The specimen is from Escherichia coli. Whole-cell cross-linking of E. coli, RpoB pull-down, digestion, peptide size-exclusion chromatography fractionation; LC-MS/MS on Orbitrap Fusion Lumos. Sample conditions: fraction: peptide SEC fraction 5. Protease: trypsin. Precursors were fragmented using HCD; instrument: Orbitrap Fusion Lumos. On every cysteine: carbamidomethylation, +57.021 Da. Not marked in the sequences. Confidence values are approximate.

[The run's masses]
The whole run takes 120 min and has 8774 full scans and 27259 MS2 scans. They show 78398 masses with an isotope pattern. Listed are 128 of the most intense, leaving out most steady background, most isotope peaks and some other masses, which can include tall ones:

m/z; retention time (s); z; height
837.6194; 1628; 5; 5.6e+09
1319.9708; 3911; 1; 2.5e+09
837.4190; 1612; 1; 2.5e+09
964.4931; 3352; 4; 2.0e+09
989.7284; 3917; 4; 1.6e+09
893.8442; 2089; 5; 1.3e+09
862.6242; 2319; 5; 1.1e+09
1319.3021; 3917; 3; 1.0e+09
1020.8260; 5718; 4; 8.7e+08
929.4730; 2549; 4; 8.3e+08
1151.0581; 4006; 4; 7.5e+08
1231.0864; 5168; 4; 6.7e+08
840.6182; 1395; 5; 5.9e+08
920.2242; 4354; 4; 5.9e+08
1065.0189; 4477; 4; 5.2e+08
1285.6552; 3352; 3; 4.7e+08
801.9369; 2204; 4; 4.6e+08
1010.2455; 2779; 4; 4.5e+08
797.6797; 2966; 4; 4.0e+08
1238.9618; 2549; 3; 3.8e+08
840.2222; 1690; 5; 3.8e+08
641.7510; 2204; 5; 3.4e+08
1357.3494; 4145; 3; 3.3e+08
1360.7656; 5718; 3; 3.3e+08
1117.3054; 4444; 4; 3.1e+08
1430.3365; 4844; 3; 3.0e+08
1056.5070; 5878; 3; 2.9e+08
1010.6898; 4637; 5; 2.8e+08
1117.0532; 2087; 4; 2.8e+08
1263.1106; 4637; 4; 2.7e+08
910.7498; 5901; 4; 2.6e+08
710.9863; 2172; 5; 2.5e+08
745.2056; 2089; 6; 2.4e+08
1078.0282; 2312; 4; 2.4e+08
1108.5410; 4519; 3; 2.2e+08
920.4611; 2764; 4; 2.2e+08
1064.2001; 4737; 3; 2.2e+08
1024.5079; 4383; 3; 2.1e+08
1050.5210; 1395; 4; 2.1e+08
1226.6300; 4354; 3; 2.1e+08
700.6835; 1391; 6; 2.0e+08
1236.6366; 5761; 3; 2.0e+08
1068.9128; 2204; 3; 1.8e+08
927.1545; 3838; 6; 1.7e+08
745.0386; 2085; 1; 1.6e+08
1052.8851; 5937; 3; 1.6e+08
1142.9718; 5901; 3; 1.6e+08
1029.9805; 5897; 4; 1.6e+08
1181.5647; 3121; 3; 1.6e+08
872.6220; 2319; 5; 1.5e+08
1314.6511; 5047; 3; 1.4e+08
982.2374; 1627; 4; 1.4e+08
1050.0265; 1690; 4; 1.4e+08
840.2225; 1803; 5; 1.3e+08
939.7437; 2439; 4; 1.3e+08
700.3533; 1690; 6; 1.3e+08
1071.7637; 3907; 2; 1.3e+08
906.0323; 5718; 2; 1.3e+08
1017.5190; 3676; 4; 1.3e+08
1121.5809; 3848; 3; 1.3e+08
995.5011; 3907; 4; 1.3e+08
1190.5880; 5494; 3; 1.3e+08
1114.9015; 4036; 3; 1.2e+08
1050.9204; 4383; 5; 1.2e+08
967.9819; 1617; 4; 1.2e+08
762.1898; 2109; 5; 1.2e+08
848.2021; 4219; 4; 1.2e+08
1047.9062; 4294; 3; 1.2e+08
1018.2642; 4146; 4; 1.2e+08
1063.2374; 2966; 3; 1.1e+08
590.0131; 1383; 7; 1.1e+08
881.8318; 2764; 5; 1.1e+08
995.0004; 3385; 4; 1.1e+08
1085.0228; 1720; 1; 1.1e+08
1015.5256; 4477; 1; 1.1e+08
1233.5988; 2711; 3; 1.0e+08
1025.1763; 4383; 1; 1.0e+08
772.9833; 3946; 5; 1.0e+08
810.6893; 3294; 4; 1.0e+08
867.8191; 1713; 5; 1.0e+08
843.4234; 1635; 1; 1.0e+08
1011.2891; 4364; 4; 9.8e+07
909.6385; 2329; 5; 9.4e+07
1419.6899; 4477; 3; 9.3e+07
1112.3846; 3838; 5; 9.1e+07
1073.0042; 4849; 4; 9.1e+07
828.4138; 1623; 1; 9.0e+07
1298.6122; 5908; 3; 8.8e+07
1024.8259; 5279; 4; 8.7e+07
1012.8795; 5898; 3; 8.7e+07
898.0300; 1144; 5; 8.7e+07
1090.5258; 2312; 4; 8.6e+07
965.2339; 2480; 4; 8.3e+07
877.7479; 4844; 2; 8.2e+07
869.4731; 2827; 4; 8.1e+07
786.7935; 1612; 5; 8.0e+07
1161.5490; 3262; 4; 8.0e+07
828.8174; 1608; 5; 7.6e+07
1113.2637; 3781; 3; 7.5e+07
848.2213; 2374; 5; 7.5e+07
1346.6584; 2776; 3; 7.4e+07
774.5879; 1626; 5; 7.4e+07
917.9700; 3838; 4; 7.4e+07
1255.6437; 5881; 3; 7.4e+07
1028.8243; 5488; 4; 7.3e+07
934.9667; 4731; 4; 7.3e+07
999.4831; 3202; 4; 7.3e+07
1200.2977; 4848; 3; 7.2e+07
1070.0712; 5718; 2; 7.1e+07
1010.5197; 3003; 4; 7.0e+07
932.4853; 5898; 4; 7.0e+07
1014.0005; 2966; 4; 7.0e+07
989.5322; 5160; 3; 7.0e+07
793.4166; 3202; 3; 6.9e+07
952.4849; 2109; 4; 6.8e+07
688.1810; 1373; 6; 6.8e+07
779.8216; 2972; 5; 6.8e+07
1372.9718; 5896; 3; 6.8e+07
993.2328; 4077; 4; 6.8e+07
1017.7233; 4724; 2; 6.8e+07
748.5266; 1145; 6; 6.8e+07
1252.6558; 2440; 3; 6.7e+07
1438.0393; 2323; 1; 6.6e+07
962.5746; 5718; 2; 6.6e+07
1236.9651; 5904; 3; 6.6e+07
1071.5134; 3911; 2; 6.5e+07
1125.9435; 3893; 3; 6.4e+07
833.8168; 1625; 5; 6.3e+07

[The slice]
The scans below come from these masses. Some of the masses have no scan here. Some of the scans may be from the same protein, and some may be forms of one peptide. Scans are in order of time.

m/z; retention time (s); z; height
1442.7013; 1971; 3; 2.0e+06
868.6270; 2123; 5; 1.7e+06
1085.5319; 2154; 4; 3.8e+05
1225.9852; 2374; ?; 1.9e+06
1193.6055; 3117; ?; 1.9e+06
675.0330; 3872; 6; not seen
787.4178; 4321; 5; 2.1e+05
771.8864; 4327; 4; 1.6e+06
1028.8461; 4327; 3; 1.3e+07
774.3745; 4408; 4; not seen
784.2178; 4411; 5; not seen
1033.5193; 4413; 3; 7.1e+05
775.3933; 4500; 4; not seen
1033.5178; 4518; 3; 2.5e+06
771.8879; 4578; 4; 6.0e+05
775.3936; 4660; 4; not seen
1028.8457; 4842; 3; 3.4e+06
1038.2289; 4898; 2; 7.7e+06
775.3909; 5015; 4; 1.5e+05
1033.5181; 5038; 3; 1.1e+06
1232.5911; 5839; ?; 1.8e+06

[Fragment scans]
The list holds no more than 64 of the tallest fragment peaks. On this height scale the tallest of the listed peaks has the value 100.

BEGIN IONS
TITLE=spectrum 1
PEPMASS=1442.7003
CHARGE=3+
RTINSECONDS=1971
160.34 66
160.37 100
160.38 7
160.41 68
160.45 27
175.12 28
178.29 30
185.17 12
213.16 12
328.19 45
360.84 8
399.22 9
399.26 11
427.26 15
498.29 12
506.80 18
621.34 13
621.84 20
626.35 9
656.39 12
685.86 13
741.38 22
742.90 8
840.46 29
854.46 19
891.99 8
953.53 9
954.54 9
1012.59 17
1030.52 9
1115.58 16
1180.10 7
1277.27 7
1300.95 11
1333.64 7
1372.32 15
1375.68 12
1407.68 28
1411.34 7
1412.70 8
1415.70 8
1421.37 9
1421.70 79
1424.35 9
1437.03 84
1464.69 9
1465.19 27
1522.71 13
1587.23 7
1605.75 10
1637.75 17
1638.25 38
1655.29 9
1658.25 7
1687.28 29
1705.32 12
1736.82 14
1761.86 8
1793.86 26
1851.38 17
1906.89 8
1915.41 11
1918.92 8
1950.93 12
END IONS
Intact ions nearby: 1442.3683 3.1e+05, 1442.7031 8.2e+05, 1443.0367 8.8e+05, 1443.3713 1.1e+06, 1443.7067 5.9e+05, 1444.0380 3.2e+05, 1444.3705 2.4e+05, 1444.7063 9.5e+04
Fragment assignments:
175.12  y1+
656.39  y5+
1012.59  y8+
506.80  y8++
621.34  y11++
685.86  y12++
840.46  y15++
1464.69  y26++
213.16  b2+
328.19  b3+
427.26  b4+
498.29  b5+
626.35  b6+
741.38  b7+
854.46  b8+
953.53  b9+
185.17  a2+
399.26  a4+
399.22  int. VIEG
621.84  y11++ M+1
954.54  b9+ M+1
1465.19  y26++ M+1
Candidates, best first:
1. LVDVAQDLVVTEDDCGTHEGIM[Oxidation]MTPVIEGGDVKEPLRDR with an M+1 precursor | tentative
2. LVDVAQDLVVTEDDCGTHEGIMM[Oxidation]TPVIEGGDVKEPLRDR with an M+1 precursor | tentative

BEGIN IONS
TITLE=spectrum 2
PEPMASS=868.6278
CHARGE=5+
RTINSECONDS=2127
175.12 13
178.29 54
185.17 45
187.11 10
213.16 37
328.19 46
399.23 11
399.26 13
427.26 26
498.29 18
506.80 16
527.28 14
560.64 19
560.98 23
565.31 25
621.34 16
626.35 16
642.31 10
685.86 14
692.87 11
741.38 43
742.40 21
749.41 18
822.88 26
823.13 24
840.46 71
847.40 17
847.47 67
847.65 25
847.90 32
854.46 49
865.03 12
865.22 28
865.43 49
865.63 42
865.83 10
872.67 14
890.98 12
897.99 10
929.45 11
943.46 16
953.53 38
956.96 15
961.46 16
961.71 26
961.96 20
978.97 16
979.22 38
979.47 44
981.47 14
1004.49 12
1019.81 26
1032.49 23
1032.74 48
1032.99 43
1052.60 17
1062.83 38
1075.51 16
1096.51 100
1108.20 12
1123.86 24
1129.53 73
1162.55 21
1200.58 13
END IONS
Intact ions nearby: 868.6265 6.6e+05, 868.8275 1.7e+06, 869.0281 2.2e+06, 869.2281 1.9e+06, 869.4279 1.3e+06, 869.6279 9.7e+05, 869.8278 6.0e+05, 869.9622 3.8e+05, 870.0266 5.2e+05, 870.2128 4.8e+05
Fragment assignments:
175.12  y1+
506.80  y8++
621.34  y11++
685.86  y12++
742.40  y13++
840.46  y15++
560.64  y15+++
890.98  y16++
1062.83  y28+++
1096.51  y29+++
1129.53  y30+++
1162.55  y31+++
213.16  b2+
328.19  b3+
427.26  b4+
498.29  b5+
626.35  b6+
741.38  b7+
854.46  b8+
953.53  b9+
1052.60  b10+
185.17  a2+
399.26  a4+
865.03  parent-H2O^5
865.22  parent-NH3^5
399.23  int. VIEG
560.98  y15+++ M+1
865.43  parent-NH3^5 M+1
865.63  parent-NH3^5 M+2
865.83  parent-NH3^5 M+3
Candidates, best first:
1. LVDVAQDLVVTE[Methyl]DDCGTHEGIMM[Oxidation]TPVIEGGDVKEPLRDR | doubtful
2. LVDVAQDLVVTEDDCGTHE[Methyl]GIMM[Oxidation]TPVIEGGDVKEPLRDR | doubtful
3. LVDVAQDLVVTEDD[Methyl]CGTHEGIMM[Oxidation]TPVIEGGDVKEPLRDR | doubtful
4. LVDVAQDLVVTED[Methyl]DCGTHEGIMM[Oxidation]TPVIEGGDVKEPLRDR | doubtful

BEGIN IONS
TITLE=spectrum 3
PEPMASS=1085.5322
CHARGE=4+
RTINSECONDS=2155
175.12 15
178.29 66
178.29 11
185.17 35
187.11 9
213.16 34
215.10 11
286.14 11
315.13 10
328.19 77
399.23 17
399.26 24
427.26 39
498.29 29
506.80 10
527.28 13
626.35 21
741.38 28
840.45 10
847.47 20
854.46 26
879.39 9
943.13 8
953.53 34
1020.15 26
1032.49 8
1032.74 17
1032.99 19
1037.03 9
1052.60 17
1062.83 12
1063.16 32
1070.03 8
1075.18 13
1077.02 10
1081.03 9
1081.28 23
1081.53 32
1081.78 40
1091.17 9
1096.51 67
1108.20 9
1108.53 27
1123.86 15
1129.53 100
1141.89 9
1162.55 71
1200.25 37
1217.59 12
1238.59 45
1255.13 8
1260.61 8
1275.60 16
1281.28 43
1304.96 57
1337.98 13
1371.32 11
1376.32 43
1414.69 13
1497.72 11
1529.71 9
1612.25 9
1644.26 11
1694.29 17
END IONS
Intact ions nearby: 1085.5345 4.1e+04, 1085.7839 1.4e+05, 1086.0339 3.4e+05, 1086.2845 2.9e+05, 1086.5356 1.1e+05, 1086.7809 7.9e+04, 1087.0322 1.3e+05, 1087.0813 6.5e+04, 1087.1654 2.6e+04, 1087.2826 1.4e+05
Fragment assignments: none made
Candidates, best first: not identified

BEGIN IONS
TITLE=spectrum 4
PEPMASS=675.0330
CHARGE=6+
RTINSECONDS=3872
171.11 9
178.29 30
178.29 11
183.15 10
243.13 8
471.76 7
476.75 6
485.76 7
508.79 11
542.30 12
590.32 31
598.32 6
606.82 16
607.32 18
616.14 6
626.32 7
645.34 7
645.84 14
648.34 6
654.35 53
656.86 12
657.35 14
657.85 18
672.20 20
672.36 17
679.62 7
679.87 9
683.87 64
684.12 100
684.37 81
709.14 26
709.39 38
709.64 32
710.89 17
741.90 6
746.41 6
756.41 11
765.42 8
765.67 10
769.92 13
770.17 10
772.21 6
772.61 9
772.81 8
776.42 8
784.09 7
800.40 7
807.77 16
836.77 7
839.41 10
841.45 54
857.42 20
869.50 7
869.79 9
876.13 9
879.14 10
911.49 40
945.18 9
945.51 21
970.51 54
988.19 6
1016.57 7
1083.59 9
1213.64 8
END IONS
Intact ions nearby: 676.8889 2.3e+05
Fragment assignments:
756.41  y7+
869.50  y8+
1016.57  y9+
508.79  y9++
590.32  y10++
654.35  y11++
710.89  y12++
784.09  y20+++
807.77  y21+++
841.45  y22+++
879.14  y23+++
911.49  y24+++
945.18  y25+++
988.19  y26+++
171.11  b2+
857.42  b9+
970.51  b10+
485.76  b10++
1083.59  b11+
542.30  b11++
606.82  b12++
657.35  b13++
645.34  y11-H2O++
645.84  y11-NH3++
839.41  b9-H2O+
476.75  b10-H2O++
648.34  b13-H2O++
672.20  parent-NH3^6
243.13  int. IE
607.32  b12++ M+1
657.85  b13++ M+1
672.36  parent-NH3^6 M+1
945.51  y25+++ M+1
Candidates, best first:
1. GLMAKPDGSIIETPITANFREGLNVLQYFISTHGARK | fairly confident

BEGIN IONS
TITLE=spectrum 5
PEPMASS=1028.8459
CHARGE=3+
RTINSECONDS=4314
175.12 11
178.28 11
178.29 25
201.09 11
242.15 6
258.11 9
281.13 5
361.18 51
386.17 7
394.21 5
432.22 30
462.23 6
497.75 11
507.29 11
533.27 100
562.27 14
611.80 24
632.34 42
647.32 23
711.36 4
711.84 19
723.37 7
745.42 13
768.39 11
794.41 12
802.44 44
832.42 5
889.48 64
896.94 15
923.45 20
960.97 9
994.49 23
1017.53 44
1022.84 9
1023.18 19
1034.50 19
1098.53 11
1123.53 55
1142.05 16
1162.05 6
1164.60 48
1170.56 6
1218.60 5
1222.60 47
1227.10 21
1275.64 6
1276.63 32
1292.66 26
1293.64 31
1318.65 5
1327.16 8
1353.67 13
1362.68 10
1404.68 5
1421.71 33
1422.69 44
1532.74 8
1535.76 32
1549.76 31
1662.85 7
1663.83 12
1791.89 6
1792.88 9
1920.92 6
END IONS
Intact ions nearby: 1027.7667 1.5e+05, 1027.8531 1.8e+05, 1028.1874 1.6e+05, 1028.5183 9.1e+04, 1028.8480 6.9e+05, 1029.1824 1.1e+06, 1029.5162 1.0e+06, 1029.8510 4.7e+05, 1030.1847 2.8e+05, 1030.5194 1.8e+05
Fragment assignments:
175.12  y1+
361.18  y3+
432.22  y4+
533.27  y5+
632.34  y6+
745.42  y7+
802.44  y8+
889.48  y9+
1017.53  y10+
1164.60  y11+
1292.66  y12+
1421.71  y13+
711.36  y13++
1549.76  y14+
1662.85  y15+
1791.89  y16+
281.13  b2+
394.21  b3+
507.29  b4+
723.37  b6+
794.41  b7+
923.45  b8+
462.23  b8++
994.49  b9+
497.75  b9++
1123.53  b10+
562.27  b10++
1222.60  b11+
611.80  b11++
1293.64  b12+
647.32  b12++
1422.69  b13+
711.84  b13++
1535.76  b14+
768.39  b14++
1663.83  b15+
832.42  b15++
1792.88  b16+
896.94  b16++
1920.92  b17+
960.97  b17++
1034.50  b18++
1098.53  b19++
1142.05  b20++
1170.56  b21++
1227.10  b22++
1276.63  b23++
1327.16  b24++
1362.68  b25++
1532.74  y14-NH3+
1275.64  b12-H2O+
1162.05  b21-NH3++
1218.60  b22-NH3++
1318.65  b24-NH3++
1353.67  b25-H2O++
1022.84  parent-H2O+++
1023.18  parent-NH3+++
201.09  int. EA
242.15  int. IQ
258.11  int. QE
386.17  int. QEQ
Candidates, best first:
1. HE[Methyl]IISEAEAEVAEIQEQFQSGLVTAGER | fairly confident

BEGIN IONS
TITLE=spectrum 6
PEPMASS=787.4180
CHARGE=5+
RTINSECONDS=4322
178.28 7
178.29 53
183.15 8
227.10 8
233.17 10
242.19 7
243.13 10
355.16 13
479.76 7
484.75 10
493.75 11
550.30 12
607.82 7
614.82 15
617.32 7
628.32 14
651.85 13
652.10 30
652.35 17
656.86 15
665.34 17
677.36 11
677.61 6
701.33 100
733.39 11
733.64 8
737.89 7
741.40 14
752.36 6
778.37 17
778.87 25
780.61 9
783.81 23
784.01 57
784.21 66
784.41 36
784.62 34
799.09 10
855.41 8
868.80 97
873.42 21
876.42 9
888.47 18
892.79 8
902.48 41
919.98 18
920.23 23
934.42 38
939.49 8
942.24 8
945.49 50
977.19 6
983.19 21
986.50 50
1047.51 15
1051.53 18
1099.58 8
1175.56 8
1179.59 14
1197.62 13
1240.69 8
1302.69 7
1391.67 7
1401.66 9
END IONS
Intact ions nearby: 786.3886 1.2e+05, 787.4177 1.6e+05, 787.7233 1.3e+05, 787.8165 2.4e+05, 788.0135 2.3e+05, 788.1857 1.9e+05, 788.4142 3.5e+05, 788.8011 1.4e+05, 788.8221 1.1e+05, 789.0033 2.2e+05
Fragment assignments:
628.32  y6+
741.40  y7+
888.47  y8+
1051.53  y9+
1179.59  y10+
1197.62  y21++
1302.69  y23++
868.80  y23+++
902.48  y24+++
945.49  y25+++
983.19  y26+++
873.42  b9+
986.50  b10+
493.75  b10++
1099.58  b11+
550.30  b11++
614.82  b12++
665.34  b13++
855.41  b9-H2O+
484.75  b10-H2O++
783.81  parent-H2O^5
784.01  parent-NH3^5
243.13  int. IE
784.21  parent-NH3^5 M+1
784.41  parent-NH3^5 M+2
784.62  parent-NH3^5 M+3
Candidates, best first:
1. GLM[Oxidation]AKPDGSIIETPITANFREGLNVLQYFISTHGAR | fairly confident

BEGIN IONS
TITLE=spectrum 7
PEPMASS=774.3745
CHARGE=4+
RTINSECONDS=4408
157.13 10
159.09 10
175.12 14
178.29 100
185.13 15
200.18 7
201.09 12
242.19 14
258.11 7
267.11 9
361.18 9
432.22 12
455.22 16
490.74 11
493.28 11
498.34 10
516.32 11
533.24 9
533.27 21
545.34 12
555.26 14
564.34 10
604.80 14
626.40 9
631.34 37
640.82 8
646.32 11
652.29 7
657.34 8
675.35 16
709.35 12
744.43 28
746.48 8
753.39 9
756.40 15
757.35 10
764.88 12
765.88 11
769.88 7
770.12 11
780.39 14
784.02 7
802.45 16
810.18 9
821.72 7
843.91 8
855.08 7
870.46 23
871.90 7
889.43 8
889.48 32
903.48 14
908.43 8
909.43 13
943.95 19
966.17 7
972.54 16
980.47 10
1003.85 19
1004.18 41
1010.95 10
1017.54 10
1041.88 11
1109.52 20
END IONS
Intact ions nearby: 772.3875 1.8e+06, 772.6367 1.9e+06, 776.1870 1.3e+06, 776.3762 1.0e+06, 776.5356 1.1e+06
Compared with scan 5, the neutral mass is about 9.95 Da heavier. Recurring here: that scan's y1+, y3+, y4+, y5+, y8+, y9+ and y10+.
Fragment assignments:
175.12  y1+
361.18  y3+
432.22  y4+
533.27  y5+
802.45  y8+
889.48  y9+
1017.54  y10+
843.91  y15++
908.43  y16++
943.95  y17++
267.11  b2+
493.28  b4+
709.35  b6+
780.39  b7+
909.43  b8+
455.22  b8++
980.47  b9+
490.74  b9++
1109.52  b10+
555.26  b10++
604.80  b11++
770.12  parent-NH3++++
258.11  int. AGE
Candidates, best first:
1. HEIISEAEAEVAEIQEQFQSGLVTAGER with an aluminium ion in place of three protons (+23.958 Da) (unlocalised) | fairly confident

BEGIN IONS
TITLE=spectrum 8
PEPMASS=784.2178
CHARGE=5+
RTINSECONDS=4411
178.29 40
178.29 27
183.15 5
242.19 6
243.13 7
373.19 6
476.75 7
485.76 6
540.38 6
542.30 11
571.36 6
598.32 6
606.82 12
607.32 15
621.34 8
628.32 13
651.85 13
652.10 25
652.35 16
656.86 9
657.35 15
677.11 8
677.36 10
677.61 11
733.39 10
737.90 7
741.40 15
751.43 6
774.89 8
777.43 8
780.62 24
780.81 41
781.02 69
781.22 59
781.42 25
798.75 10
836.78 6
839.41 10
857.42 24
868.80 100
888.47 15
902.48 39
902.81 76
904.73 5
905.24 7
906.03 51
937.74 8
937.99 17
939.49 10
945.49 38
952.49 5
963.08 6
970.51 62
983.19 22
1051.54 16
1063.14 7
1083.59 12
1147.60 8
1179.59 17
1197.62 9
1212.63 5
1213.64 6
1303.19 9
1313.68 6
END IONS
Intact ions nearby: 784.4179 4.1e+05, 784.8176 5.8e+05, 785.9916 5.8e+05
Compared with scan 6, the neutral mass is about 16.00 Da lighter. Shared peaks include that scan's y8+, y9+, y10+, y21++, y23+++, y24+++, y25+++ and y26+++. Shifted by that mass, divided by the ion's charge: that scan's b9+ to 857.42, b10+ to 970.51, b10++ to 485.76, b11+ to 1083.59, b11++ to 542.30.
Fragment assignments:
628.32  y6+
741.40  y7+
888.47  y8+
1051.54  y9+
1179.59  y10+
1197.62  y21++
798.75  y21+++
868.80  y23+++
902.48  y24+++
945.49  y25+++
983.19  y26+++
373.19  b4+
857.42  b9+
970.51  b10+
485.76  b10++
1083.59  b11+
542.30  b11++
1212.63  b12+
606.82  b12++
1313.68  b13+
657.35  b13++
839.41  b9-H2O+
952.49  b10-H2O+
476.75  b10-H2O++
780.62  parent-H2O^5
780.81  parent-NH3^5
243.13  int. IE
607.32  b12++ M+1
781.02  parent-NH3^5 M+1
781.22  parent-NH3^5 M+2
781.42  parent-NH3^5 M+3
902.81  y24+++ M+1
1213.64  b12+ M+1
Candidates, best first:
1. GLMAKPDGSIIETPITANFREGLNVLQYFISTHGAR | fairly confident

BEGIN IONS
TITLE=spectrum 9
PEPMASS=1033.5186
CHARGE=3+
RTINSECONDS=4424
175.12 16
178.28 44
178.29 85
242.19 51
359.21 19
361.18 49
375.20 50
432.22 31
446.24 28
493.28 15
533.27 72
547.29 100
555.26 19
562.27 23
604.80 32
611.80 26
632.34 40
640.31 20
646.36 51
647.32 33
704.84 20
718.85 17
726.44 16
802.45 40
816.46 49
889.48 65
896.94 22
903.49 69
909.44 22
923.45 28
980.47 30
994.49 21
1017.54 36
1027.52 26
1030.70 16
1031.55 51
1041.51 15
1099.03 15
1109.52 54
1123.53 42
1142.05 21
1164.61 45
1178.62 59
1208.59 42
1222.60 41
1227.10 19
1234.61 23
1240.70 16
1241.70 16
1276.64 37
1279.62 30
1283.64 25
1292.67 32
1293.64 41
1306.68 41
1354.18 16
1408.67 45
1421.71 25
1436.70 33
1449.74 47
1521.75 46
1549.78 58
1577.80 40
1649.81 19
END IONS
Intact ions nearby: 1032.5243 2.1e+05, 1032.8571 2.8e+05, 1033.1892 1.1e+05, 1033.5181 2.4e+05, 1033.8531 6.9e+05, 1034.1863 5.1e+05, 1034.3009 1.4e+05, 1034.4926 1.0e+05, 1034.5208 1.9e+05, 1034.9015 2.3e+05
Relative to scan 5, the neutral mass is about 14.02 Da heavier. Shared peaks include that scan's b16++, b20++, b22++, b23++ and y1+. Moved by the same mass: scan 5's y3+ to 375.20, y4+ to 446.24, y5+ to 547.29, y6+ to 646.36, y8+ to 816.46.
Fragment assignments:
175.12  y1+
375.20  y3+
446.24  y4+
547.29  y5+
646.36  y6+
816.46  y8+
903.49  y9+
1031.55  y10+
1178.62  y11+
1306.68  y12+
1449.74  y13+
1577.80  y14+
493.28  b4+
909.44  b8+
980.47  b9+
1109.52  b10+
555.26  b10++
1208.59  b11+
604.80  b11++
1279.62  b12+
640.31  b12++
1408.67  b13+
704.84  b13++
1521.75  b14+
1649.81  b15+
896.94  b16++
1142.05  b20++
1227.10  b22++
1276.64  b23++
1027.52  parent-H2O+++
1549.78  parent++
Candidates, best first:
1. HEIISEAEAEVAEIQE[Methyl]QFQSGLVTAGE[Methyl]R | fairly confident

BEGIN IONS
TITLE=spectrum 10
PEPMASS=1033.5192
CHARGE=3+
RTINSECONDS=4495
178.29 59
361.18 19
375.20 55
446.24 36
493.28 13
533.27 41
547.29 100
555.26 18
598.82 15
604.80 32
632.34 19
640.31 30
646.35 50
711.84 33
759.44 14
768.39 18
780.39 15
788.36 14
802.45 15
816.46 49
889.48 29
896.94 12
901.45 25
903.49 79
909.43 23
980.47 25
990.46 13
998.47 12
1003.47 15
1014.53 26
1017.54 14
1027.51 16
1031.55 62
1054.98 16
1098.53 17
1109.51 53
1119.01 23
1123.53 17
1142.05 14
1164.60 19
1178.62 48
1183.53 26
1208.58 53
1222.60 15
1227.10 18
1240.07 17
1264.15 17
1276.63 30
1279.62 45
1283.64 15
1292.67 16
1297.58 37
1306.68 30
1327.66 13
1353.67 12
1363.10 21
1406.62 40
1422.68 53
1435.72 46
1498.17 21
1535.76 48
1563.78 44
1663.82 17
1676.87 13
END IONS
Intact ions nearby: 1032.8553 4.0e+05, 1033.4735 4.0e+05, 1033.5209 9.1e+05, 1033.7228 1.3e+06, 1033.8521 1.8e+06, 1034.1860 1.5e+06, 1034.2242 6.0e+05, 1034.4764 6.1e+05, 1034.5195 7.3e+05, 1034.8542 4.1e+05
Same precursor as scan 9. A modification may sit on another residue here, which would move the fragments between the two sites. Recurring here: that scan's y4+, y5+, y6+, y8+, y9+, y10+, y11+ and y12+.
Fragment assignments:
375.20  y3+
446.24  y4+
547.29  y5+
646.35  y6+
759.44  y7+
816.46  y8+
903.49  y9+
1031.55  y10+
1178.62  y11+
1306.68  y12+
1435.72  y13+
1563.78  y14+
1676.87  y15+
493.28  b4+
780.39  b7+
909.43  b8+
980.47  b9+
1109.51  b10+
555.26  b10++
1208.58  b11+
604.80  b11++
1279.62  b12+
640.31  b12++
1422.68  b13+
711.84  b13++
1535.76  b14+
768.39  b14++
1663.82  b15+
896.94  b16++
1098.53  b19++
1142.05  b20++
1227.10  b22++
1276.63  b23++
1014.53  y10-NH3+
1353.67  b25-H2O++
1027.51  parent-H2O+++
Candidates, best first:
1. HEIISEAEAEVAE[Methyl]IQEQFQSGLVTAGE[Methyl]R | fairly confident

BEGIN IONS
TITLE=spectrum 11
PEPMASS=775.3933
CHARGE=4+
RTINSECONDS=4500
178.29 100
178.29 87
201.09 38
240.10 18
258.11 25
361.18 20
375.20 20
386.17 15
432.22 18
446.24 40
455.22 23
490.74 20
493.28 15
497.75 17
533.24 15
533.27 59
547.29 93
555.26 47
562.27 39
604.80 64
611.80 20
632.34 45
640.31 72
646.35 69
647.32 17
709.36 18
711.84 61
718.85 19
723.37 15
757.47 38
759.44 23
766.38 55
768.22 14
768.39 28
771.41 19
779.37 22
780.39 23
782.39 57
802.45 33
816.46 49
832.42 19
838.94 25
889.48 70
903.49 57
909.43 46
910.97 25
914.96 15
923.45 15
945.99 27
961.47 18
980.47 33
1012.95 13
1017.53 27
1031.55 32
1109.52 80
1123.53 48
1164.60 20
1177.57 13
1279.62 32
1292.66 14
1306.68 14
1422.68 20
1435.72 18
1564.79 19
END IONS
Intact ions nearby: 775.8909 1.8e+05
Same neutral mass as scan 10, in a different charge state and at about the same time. Recurring here: that scan's y5+, y6+, y7+, y8+, y9+, y10+, y12+ and y13+.
Fragment assignments:
375.20  y3+
446.24  y4+
547.29  y5+
646.35  y6+
759.44  y7+
816.46  y8+
903.49  y9+
1031.55  y10+
1306.68  y12+
1435.72  y13+
782.39  y14++
838.94  y15++
945.99  y17++
493.28  b4+
709.36  b6+
780.39  b7+
909.43  b8+
455.22  b8++
980.47  b9+
490.74  b9++
1109.52  b10+
555.26  b10++
604.80  b11++
1279.62  b12+
640.31  b12++
1422.68  b13+
711.84  b13++
768.39  b14++
832.42  b15++
201.09  int. EA
240.10  int. QE-H2O
258.11  int. QE
386.17  int. QEQ
533.24  int. QEQF
Candidates, best first:
1. HEIISEAEAEVAE[Methyl]IQEQFQSGLVTAGE[Methyl]R | tentative
2. HEIISEAEAEVAE[Methyl]IQE[Methyl]QFQSGLVTAGER | doubtful

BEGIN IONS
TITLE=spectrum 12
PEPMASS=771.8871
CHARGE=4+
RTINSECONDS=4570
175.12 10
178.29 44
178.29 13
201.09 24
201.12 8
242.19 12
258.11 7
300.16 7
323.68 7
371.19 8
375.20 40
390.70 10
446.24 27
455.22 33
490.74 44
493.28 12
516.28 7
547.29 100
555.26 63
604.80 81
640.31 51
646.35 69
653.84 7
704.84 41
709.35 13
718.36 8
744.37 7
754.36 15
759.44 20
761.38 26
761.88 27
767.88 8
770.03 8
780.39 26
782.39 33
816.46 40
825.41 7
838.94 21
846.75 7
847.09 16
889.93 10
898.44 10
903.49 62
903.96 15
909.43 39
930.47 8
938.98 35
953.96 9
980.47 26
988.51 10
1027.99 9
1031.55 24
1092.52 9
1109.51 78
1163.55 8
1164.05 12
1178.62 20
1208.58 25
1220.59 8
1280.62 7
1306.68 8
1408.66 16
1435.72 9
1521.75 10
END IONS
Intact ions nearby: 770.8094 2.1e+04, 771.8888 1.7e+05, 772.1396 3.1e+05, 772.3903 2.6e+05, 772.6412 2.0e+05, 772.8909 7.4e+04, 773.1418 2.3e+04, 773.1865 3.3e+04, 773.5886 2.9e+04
Compared with scan 9, this peptide measures about 14.01 Da lighter. Recurring here: scan 9's y4+, y5+, y6+, y8+, y9+, y10+, y11+ and y12+. Moved by the same mass, divided by the ion's charge: that scan's b16++ to 889.93, y13+ to 1435.72.
Fragment assignments:
175.12  y1+
375.20  y3+
446.24  y4+
547.29  y5+
646.35  y6+
323.68  y6++
759.44  y7+
816.46  y8+
903.49  y9+
1031.55  y10+
516.28  y10++
1178.62  y11+
1306.68  y12+
653.84  y12++
1435.72  y13+
718.36  y13++
782.39  y14++
838.94  y15++
938.98  y17++
988.51  y18++
493.28  b4+
709.35  b6+
780.39  b7+
390.70  b7++
909.43  b8+
455.22  b8++
980.47  b9+
490.74  b9++
1109.51  b10+
555.26  b10++
1208.58  b11+
604.80  b11++
640.31  b12++
1408.66  b13+
704.84  b13++
1521.75  b14+
761.38  b14++
825.41  b15++
889.93  b16++
953.96  b17++
1163.55  b21++
930.47  y17-NH3++
201.09  int. EA
201.12  int. IS
258.11  int. QE
300.16  int. AEV
371.19  int. EIQ
761.88  b14++ M+1
1164.05  b21++ M+1
Candidates, best first:
1. HEIISEAEAEVAEIQEQFQSGLVTAGE[Methyl]R | fairly confident

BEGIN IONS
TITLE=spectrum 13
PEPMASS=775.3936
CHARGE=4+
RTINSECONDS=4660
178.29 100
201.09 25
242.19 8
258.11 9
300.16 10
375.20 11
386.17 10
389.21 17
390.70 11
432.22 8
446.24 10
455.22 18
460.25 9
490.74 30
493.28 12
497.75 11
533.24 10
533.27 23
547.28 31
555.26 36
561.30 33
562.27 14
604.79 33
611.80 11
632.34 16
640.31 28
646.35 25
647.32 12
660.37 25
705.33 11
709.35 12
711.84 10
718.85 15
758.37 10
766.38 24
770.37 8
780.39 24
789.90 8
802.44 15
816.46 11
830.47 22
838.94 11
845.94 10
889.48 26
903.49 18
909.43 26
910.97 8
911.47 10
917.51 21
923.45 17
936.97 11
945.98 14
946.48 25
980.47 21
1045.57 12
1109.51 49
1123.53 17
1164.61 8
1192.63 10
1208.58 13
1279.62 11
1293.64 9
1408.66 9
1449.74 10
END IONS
Same neutral mass as scan 10, in a different charge state, but 3 min later. A modification may sit on another residue here, which would move the fragments between the two sites. Recurring here: scan 10's b8+, b9+, b10+, b10++, b11+, b11++, b12+ and b12++.
Fragment assignments:
389.21  y3+
460.25  y4+
561.30  y5+
660.37  y6+
830.47  y8+
917.51  y9+
1045.57  y10+
1192.63  y11+
1449.74  y13+
845.94  y15++
945.98  y17++
493.28  b4+
709.35  b6+
780.39  b7+
390.70  b7++
909.43  b8+
455.22  b8++
980.47  b9+
490.74  b9++
1109.51  b10+
555.26  b10++
1208.58  b11+
604.79  b11++
1279.62  b12+
640.31  b12++
1408.66  b13+
936.97  y17-H2O++
201.09  int. EA
258.11  int. QE
300.16  int. AEV
386.17  int. QEQ
533.24  int. QEQF
946.48  y17++ M+1
Candidates, best first:
1. HEIISEAEAEVAEIQEQFQSGLVTAGE[Methyl]R[Methyl] | leaning

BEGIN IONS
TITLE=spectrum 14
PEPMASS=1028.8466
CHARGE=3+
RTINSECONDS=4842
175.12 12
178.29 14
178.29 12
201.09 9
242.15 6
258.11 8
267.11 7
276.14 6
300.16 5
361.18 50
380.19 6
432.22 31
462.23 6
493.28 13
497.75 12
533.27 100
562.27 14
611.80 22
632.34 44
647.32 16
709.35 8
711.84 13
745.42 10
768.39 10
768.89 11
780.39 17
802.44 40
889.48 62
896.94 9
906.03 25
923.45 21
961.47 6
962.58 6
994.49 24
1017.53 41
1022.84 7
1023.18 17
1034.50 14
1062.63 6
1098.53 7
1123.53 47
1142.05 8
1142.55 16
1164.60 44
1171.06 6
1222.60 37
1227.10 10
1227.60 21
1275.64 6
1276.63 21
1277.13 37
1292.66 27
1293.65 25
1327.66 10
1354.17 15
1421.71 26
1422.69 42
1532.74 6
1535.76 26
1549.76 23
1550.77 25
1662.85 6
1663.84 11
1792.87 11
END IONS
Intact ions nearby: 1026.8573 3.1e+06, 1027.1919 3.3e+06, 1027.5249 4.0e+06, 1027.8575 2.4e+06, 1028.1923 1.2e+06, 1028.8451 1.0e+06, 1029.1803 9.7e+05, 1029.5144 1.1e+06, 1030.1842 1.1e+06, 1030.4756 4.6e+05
Same neutral mass as scan 12, at another charge, but 5 min later. A modification may sit on another residue here, which would move the fragments between the two sites. Shared peaks include scan 12's b4+, b6+, b7+ and y1+.
Fragment assignments:
175.12  y1+
361.18  y3+
432.22  y4+
533.27  y5+
632.34  y6+
745.42  y7+
802.44  y8+
889.48  y9+
1017.53  y10+
1164.60  y11+
1292.66  y12+
1421.71  y13+
1549.76  y14+
1662.85  y15+
267.11  b2+
380.19  b3+
493.28  b4+
709.35  b6+
780.39  b7+
923.45  b8+
462.23  b8++
994.49  b9+
497.75  b9++
1123.53  b10+
562.27  b10++
1222.60  b11+
611.80  b11++
647.32  b12++
1422.69  b13+
711.84  b13++
1535.76  b14+
768.39  b14++
1663.84  b15+
1792.87  b16+
896.94  b16++
1034.50  b18++
1098.53  b19++
1142.05  b20++
1227.10  b22++
1276.63  b23++
1532.74  y14-NH3+
1354.17  b25-NH3++
1022.84  parent-H2O+++
1023.18  parent-NH3+++
201.09  int. EA
242.15  int. IQ
258.11  int. QE
276.14  int. QF
300.16  int. AEV
768.89  b14++ M+1
1142.55  b20++ M+1
1227.60  b22++ M+1
1277.13  b23++ M+1
1550.77  y14+ M+1
Candidates, best first:
1. HEIISEAE[Methyl]AEVAEIQEQFQSGLVTAGER | fairly confident

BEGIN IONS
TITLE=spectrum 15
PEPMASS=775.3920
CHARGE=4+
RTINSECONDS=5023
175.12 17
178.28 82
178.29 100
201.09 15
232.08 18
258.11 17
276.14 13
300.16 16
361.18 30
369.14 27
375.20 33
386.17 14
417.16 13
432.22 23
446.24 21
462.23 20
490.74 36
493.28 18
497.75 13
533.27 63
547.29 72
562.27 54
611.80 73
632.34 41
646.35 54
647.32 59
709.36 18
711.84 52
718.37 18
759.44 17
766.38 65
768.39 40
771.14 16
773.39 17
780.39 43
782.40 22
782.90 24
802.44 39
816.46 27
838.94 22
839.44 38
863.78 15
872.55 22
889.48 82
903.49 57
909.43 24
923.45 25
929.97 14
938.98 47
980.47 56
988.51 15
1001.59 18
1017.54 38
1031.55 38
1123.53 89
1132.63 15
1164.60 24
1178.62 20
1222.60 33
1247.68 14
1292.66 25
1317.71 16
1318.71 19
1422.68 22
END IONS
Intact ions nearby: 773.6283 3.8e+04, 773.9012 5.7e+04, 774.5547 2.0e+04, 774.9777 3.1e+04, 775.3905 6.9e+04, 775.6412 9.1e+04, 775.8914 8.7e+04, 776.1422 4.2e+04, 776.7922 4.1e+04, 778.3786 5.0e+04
Fragment assignments:
175.12  y1+
361.18  y3+
432.22  y4+
533.27  y5+
632.34  y6+
802.44  y8+
889.48  y9+
1017.54  y10+
1164.60  y11+
1292.66  y12+
718.37  y13++
782.40  y14++
838.94  y15++
938.98  y17++
988.51  y18++
493.28  b4+
709.36  b6+
780.39  b7+
909.43  b8+
980.47  b9+
490.74  b9++
1123.53  b10+
562.27  b10++
1222.60  b11+
611.80  b11++
647.32  b12++
1422.68  b13+
711.84  b13++
768.39  b14++
773.39  y14-H2O++
929.97  y17-H2O++
771.14  parent-NH3++++
201.09  int. EA
258.11  int. AGE
276.14  int. QF
300.16  int. VAE
782.90  y14++ M+1
839.44  y15++ M+1
Candidates, best first:
1. HEIISEAEAE[Methyl]VAEIQE[Methyl]QFQSGLVTAGER | doubtful
2. HEIISEAEAE[Methyl]VAEIQEQFQSGLVTAGE[Methyl]R | doubtful
3. HEIISEAE[Methyl]AEVAEIQE[Methyl]QFQSGLVTAGER | doubtful
4. HEIISEAE[Methyl]AEVAEIQEQFQSGLVTAGE[Methyl]R | doubtful

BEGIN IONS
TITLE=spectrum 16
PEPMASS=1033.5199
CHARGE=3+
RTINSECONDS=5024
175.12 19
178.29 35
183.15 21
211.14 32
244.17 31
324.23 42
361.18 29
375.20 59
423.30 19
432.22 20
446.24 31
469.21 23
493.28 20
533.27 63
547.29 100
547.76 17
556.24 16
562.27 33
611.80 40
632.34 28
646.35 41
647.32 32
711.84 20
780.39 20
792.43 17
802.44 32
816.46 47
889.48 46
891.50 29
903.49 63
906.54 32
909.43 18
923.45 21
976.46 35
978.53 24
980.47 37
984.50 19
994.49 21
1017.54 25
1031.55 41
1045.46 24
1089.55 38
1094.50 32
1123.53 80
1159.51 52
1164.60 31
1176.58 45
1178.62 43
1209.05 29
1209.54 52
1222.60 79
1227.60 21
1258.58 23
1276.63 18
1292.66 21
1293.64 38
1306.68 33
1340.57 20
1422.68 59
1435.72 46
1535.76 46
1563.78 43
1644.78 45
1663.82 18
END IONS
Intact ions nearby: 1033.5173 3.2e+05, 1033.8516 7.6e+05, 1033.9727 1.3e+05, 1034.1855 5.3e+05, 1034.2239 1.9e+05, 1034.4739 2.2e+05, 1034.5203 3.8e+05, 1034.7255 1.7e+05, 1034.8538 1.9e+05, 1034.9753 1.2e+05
Fragment assignments:
175.12  y1+
375.20  y3+
446.24  y4+
547.29  y5+
646.35  y6+
816.46  y8+
903.49  y9+
1031.55  y10+
1178.62  y11+
1306.68  y12+
1435.72  y13+
1563.78  y14+
493.28  b4+
780.39  b7+
923.45  b8+
994.49  b9+
1123.53  b10+
562.27  b10++
1222.60  b11+
611.80  b11++
1293.64  b12+
647.32  b12++
1422.68  b13+
711.84  b13++
1535.76  b14+
1663.82  b15+
1276.63  b23++
Candidates, best first:
1. HEIISEAE[Methyl]AEVAEIQEQFQSGLVTAGE[Methyl]R | tentative
2. HEIISEAEAE[Methyl]VAEIQEQFQSGLVTAGE[Methyl]R | tentative

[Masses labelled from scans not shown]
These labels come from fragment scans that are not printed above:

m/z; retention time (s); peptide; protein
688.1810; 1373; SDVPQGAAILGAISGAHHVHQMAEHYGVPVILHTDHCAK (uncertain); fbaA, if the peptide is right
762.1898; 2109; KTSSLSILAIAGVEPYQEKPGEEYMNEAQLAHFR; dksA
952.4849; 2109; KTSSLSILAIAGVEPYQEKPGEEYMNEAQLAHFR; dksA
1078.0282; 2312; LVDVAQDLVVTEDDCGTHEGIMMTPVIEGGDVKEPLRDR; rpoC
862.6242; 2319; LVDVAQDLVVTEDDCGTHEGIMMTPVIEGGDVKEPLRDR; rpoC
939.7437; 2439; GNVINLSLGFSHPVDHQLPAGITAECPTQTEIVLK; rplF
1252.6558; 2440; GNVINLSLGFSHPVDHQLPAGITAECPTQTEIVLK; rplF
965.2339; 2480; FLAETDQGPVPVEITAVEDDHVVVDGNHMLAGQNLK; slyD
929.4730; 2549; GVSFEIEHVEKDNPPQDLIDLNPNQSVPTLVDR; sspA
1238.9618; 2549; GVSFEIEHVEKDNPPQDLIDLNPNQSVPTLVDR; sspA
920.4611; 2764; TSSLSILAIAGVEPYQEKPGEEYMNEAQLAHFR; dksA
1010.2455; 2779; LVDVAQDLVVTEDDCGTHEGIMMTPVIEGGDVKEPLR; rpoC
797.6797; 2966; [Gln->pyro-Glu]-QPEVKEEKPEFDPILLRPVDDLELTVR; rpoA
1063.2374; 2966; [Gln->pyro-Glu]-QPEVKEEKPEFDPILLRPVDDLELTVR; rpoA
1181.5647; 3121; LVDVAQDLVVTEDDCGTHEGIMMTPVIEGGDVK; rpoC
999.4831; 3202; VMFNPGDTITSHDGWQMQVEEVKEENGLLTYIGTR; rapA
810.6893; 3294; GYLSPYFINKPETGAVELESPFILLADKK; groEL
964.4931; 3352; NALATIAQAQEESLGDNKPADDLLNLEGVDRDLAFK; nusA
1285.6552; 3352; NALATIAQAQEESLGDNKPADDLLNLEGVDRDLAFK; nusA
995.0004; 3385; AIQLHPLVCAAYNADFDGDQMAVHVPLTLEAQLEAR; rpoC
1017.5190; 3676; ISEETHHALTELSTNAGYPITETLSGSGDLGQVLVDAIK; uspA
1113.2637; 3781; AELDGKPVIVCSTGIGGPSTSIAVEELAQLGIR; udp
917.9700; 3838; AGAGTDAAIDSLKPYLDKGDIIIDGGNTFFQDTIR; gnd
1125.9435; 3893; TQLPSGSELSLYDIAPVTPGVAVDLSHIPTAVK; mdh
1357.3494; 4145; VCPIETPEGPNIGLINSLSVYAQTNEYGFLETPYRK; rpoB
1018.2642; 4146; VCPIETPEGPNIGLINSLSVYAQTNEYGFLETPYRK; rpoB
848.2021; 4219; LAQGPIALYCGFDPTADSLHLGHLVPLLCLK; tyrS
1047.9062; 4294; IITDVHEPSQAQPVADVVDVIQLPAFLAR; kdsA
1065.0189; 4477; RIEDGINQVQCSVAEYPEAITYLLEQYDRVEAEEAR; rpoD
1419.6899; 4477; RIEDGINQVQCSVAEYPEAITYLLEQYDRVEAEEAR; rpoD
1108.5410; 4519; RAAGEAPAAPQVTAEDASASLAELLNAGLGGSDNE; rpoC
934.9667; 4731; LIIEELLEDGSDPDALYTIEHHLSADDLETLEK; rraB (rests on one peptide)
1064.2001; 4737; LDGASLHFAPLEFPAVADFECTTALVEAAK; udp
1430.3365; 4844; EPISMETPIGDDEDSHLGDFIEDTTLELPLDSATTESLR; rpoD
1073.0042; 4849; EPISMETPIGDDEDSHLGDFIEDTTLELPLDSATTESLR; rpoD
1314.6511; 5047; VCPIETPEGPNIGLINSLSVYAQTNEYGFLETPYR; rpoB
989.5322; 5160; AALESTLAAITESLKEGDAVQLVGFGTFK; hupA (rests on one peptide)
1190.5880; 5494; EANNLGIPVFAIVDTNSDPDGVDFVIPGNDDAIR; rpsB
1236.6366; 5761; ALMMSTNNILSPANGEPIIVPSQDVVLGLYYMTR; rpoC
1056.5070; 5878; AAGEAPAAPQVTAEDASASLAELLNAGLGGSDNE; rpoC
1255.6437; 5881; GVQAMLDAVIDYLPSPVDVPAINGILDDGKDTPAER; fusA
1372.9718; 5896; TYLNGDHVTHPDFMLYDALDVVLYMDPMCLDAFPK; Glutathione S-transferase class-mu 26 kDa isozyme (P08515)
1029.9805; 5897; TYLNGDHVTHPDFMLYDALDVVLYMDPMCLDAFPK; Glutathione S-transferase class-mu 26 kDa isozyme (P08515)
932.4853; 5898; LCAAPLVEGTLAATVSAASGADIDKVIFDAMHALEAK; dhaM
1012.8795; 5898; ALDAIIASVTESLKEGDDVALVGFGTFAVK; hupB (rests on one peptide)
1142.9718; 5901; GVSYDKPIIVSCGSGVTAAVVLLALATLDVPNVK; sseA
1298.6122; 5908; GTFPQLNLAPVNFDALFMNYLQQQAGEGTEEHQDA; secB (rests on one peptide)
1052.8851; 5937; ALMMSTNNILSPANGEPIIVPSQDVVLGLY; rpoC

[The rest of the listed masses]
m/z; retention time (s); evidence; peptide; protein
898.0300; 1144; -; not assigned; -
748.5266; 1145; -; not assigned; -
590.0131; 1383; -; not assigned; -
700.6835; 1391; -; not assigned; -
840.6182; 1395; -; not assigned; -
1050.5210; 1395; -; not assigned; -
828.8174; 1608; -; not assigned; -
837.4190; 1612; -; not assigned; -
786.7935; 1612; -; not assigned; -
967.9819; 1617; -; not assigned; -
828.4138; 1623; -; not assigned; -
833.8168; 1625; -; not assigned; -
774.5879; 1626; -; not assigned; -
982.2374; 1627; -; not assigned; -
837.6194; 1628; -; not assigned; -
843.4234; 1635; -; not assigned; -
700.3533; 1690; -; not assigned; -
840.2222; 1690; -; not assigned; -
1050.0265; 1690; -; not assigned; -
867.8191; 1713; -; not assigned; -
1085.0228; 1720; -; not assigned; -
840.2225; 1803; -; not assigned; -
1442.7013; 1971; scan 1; LVDVAQDLVVTEDDCGTHEGIM[Oxidation]MTPVIEGGDVKEPLRDR with an M+1 precursor (site uncertain); rpoC
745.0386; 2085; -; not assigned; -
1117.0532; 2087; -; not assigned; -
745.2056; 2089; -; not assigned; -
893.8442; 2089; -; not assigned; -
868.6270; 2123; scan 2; LVDVAQDLVVTE[Methyl]DDCGTHEGIMM[Oxidation]TPVIEGGDVKEPLRDR (only a guess); rpoC, if the peptide is right
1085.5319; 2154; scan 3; not assigned; -
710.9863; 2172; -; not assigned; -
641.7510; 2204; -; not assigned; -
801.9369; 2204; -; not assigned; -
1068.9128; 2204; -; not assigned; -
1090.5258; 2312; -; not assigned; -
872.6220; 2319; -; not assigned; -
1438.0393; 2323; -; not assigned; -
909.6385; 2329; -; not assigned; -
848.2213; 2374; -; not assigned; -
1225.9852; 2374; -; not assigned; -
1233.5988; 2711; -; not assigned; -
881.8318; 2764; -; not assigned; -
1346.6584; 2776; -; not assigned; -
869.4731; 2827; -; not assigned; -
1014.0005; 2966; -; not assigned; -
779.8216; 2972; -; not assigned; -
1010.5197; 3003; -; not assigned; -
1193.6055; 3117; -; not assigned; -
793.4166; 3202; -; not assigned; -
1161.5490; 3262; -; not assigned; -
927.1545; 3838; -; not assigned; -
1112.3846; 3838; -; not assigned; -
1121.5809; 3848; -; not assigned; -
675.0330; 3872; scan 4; GLMAKPDGSIIETPITANFREGLNVLQYFISTHGARK; rpoC
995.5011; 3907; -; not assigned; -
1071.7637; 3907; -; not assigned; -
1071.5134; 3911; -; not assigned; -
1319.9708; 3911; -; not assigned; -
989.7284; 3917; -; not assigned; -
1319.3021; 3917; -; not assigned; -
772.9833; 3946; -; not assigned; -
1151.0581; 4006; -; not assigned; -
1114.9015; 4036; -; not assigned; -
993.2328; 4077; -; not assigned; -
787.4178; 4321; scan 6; GLM[Oxidation]AKPDGSIIETPITANFREGLNVLQYFISTHGAR; rpoC
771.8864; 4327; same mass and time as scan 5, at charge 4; HE[Methyl]IISEAEAEVAEIQEQFQSGLVTAGER; rpoC
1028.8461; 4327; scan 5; HE[Methyl]IISEAEAEVAEIQEQFQSGLVTAGER; rpoC
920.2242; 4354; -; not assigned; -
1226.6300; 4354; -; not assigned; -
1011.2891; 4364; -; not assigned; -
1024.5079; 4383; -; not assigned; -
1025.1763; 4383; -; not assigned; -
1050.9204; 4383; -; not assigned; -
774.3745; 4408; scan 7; HEIISEAEAEVAEIQEQFQSGLVTAGER, carrying an aluminium ion in place of three protons (+23.958 Da) at an undetermined site; rpoC
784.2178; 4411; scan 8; GLMAKPDGSIIETPITANFREGLNVLQYFISTHGAR; rpoC
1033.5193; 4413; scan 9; HEIISEAEAEVAEIQE[Methyl]QFQSGLVTAGE[Methyl]R; rpoC
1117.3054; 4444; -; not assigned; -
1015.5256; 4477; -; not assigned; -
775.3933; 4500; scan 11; HEIISEAEAEVAE[Methyl]IQEQFQSGLVTAGE[Methyl]R (uncertain); rpoC, if the peptide is right
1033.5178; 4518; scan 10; HEIISEAEAEVAE[Methyl]IQEQFQSGLVTAGE[Methyl]R; rpoC
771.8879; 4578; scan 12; HEIISEAEAEVAEIQEQFQSGLVTAGE[Methyl]R; rpoC
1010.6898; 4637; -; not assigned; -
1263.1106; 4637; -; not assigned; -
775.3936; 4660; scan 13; HEIISEAEAEVAEIQEQFQSGLVTAGE[Methyl]R[Methyl] (uncertain); rpoC, if the peptide is right
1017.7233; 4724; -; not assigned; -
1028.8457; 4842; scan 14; HEIISEAE[Methyl]AEVAEIQEQFQSGLVTAGER; rpoC
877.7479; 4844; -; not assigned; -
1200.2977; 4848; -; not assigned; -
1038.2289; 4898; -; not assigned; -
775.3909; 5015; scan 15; HEIISEAEAE[Methyl]VAEIQE[Methyl]QFQSGLVTAGER (site uncertain); rpoC
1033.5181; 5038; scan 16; HEIISEAE[Methyl]AEVAEIQEQFQSGLVTAGE[Methyl]R (site uncertain); rpoC
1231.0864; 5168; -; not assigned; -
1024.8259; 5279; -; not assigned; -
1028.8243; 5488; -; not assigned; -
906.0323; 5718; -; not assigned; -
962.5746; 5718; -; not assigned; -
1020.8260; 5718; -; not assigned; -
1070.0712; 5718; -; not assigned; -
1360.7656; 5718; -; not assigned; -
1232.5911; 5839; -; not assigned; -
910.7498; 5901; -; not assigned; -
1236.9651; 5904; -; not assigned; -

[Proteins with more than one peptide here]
- Scans 1, 4, 5, 6, 7, 8, 9, 10, 12, 14, 15 and 16: 4 peptides of DNA-directed RNA polymerase subunit beta' (rpoC, P0A8T8). These scans cover residues 651-678, 745-781 and 800-838 of its 1407 residues. Scans 2, 11 and 13 may belong here too.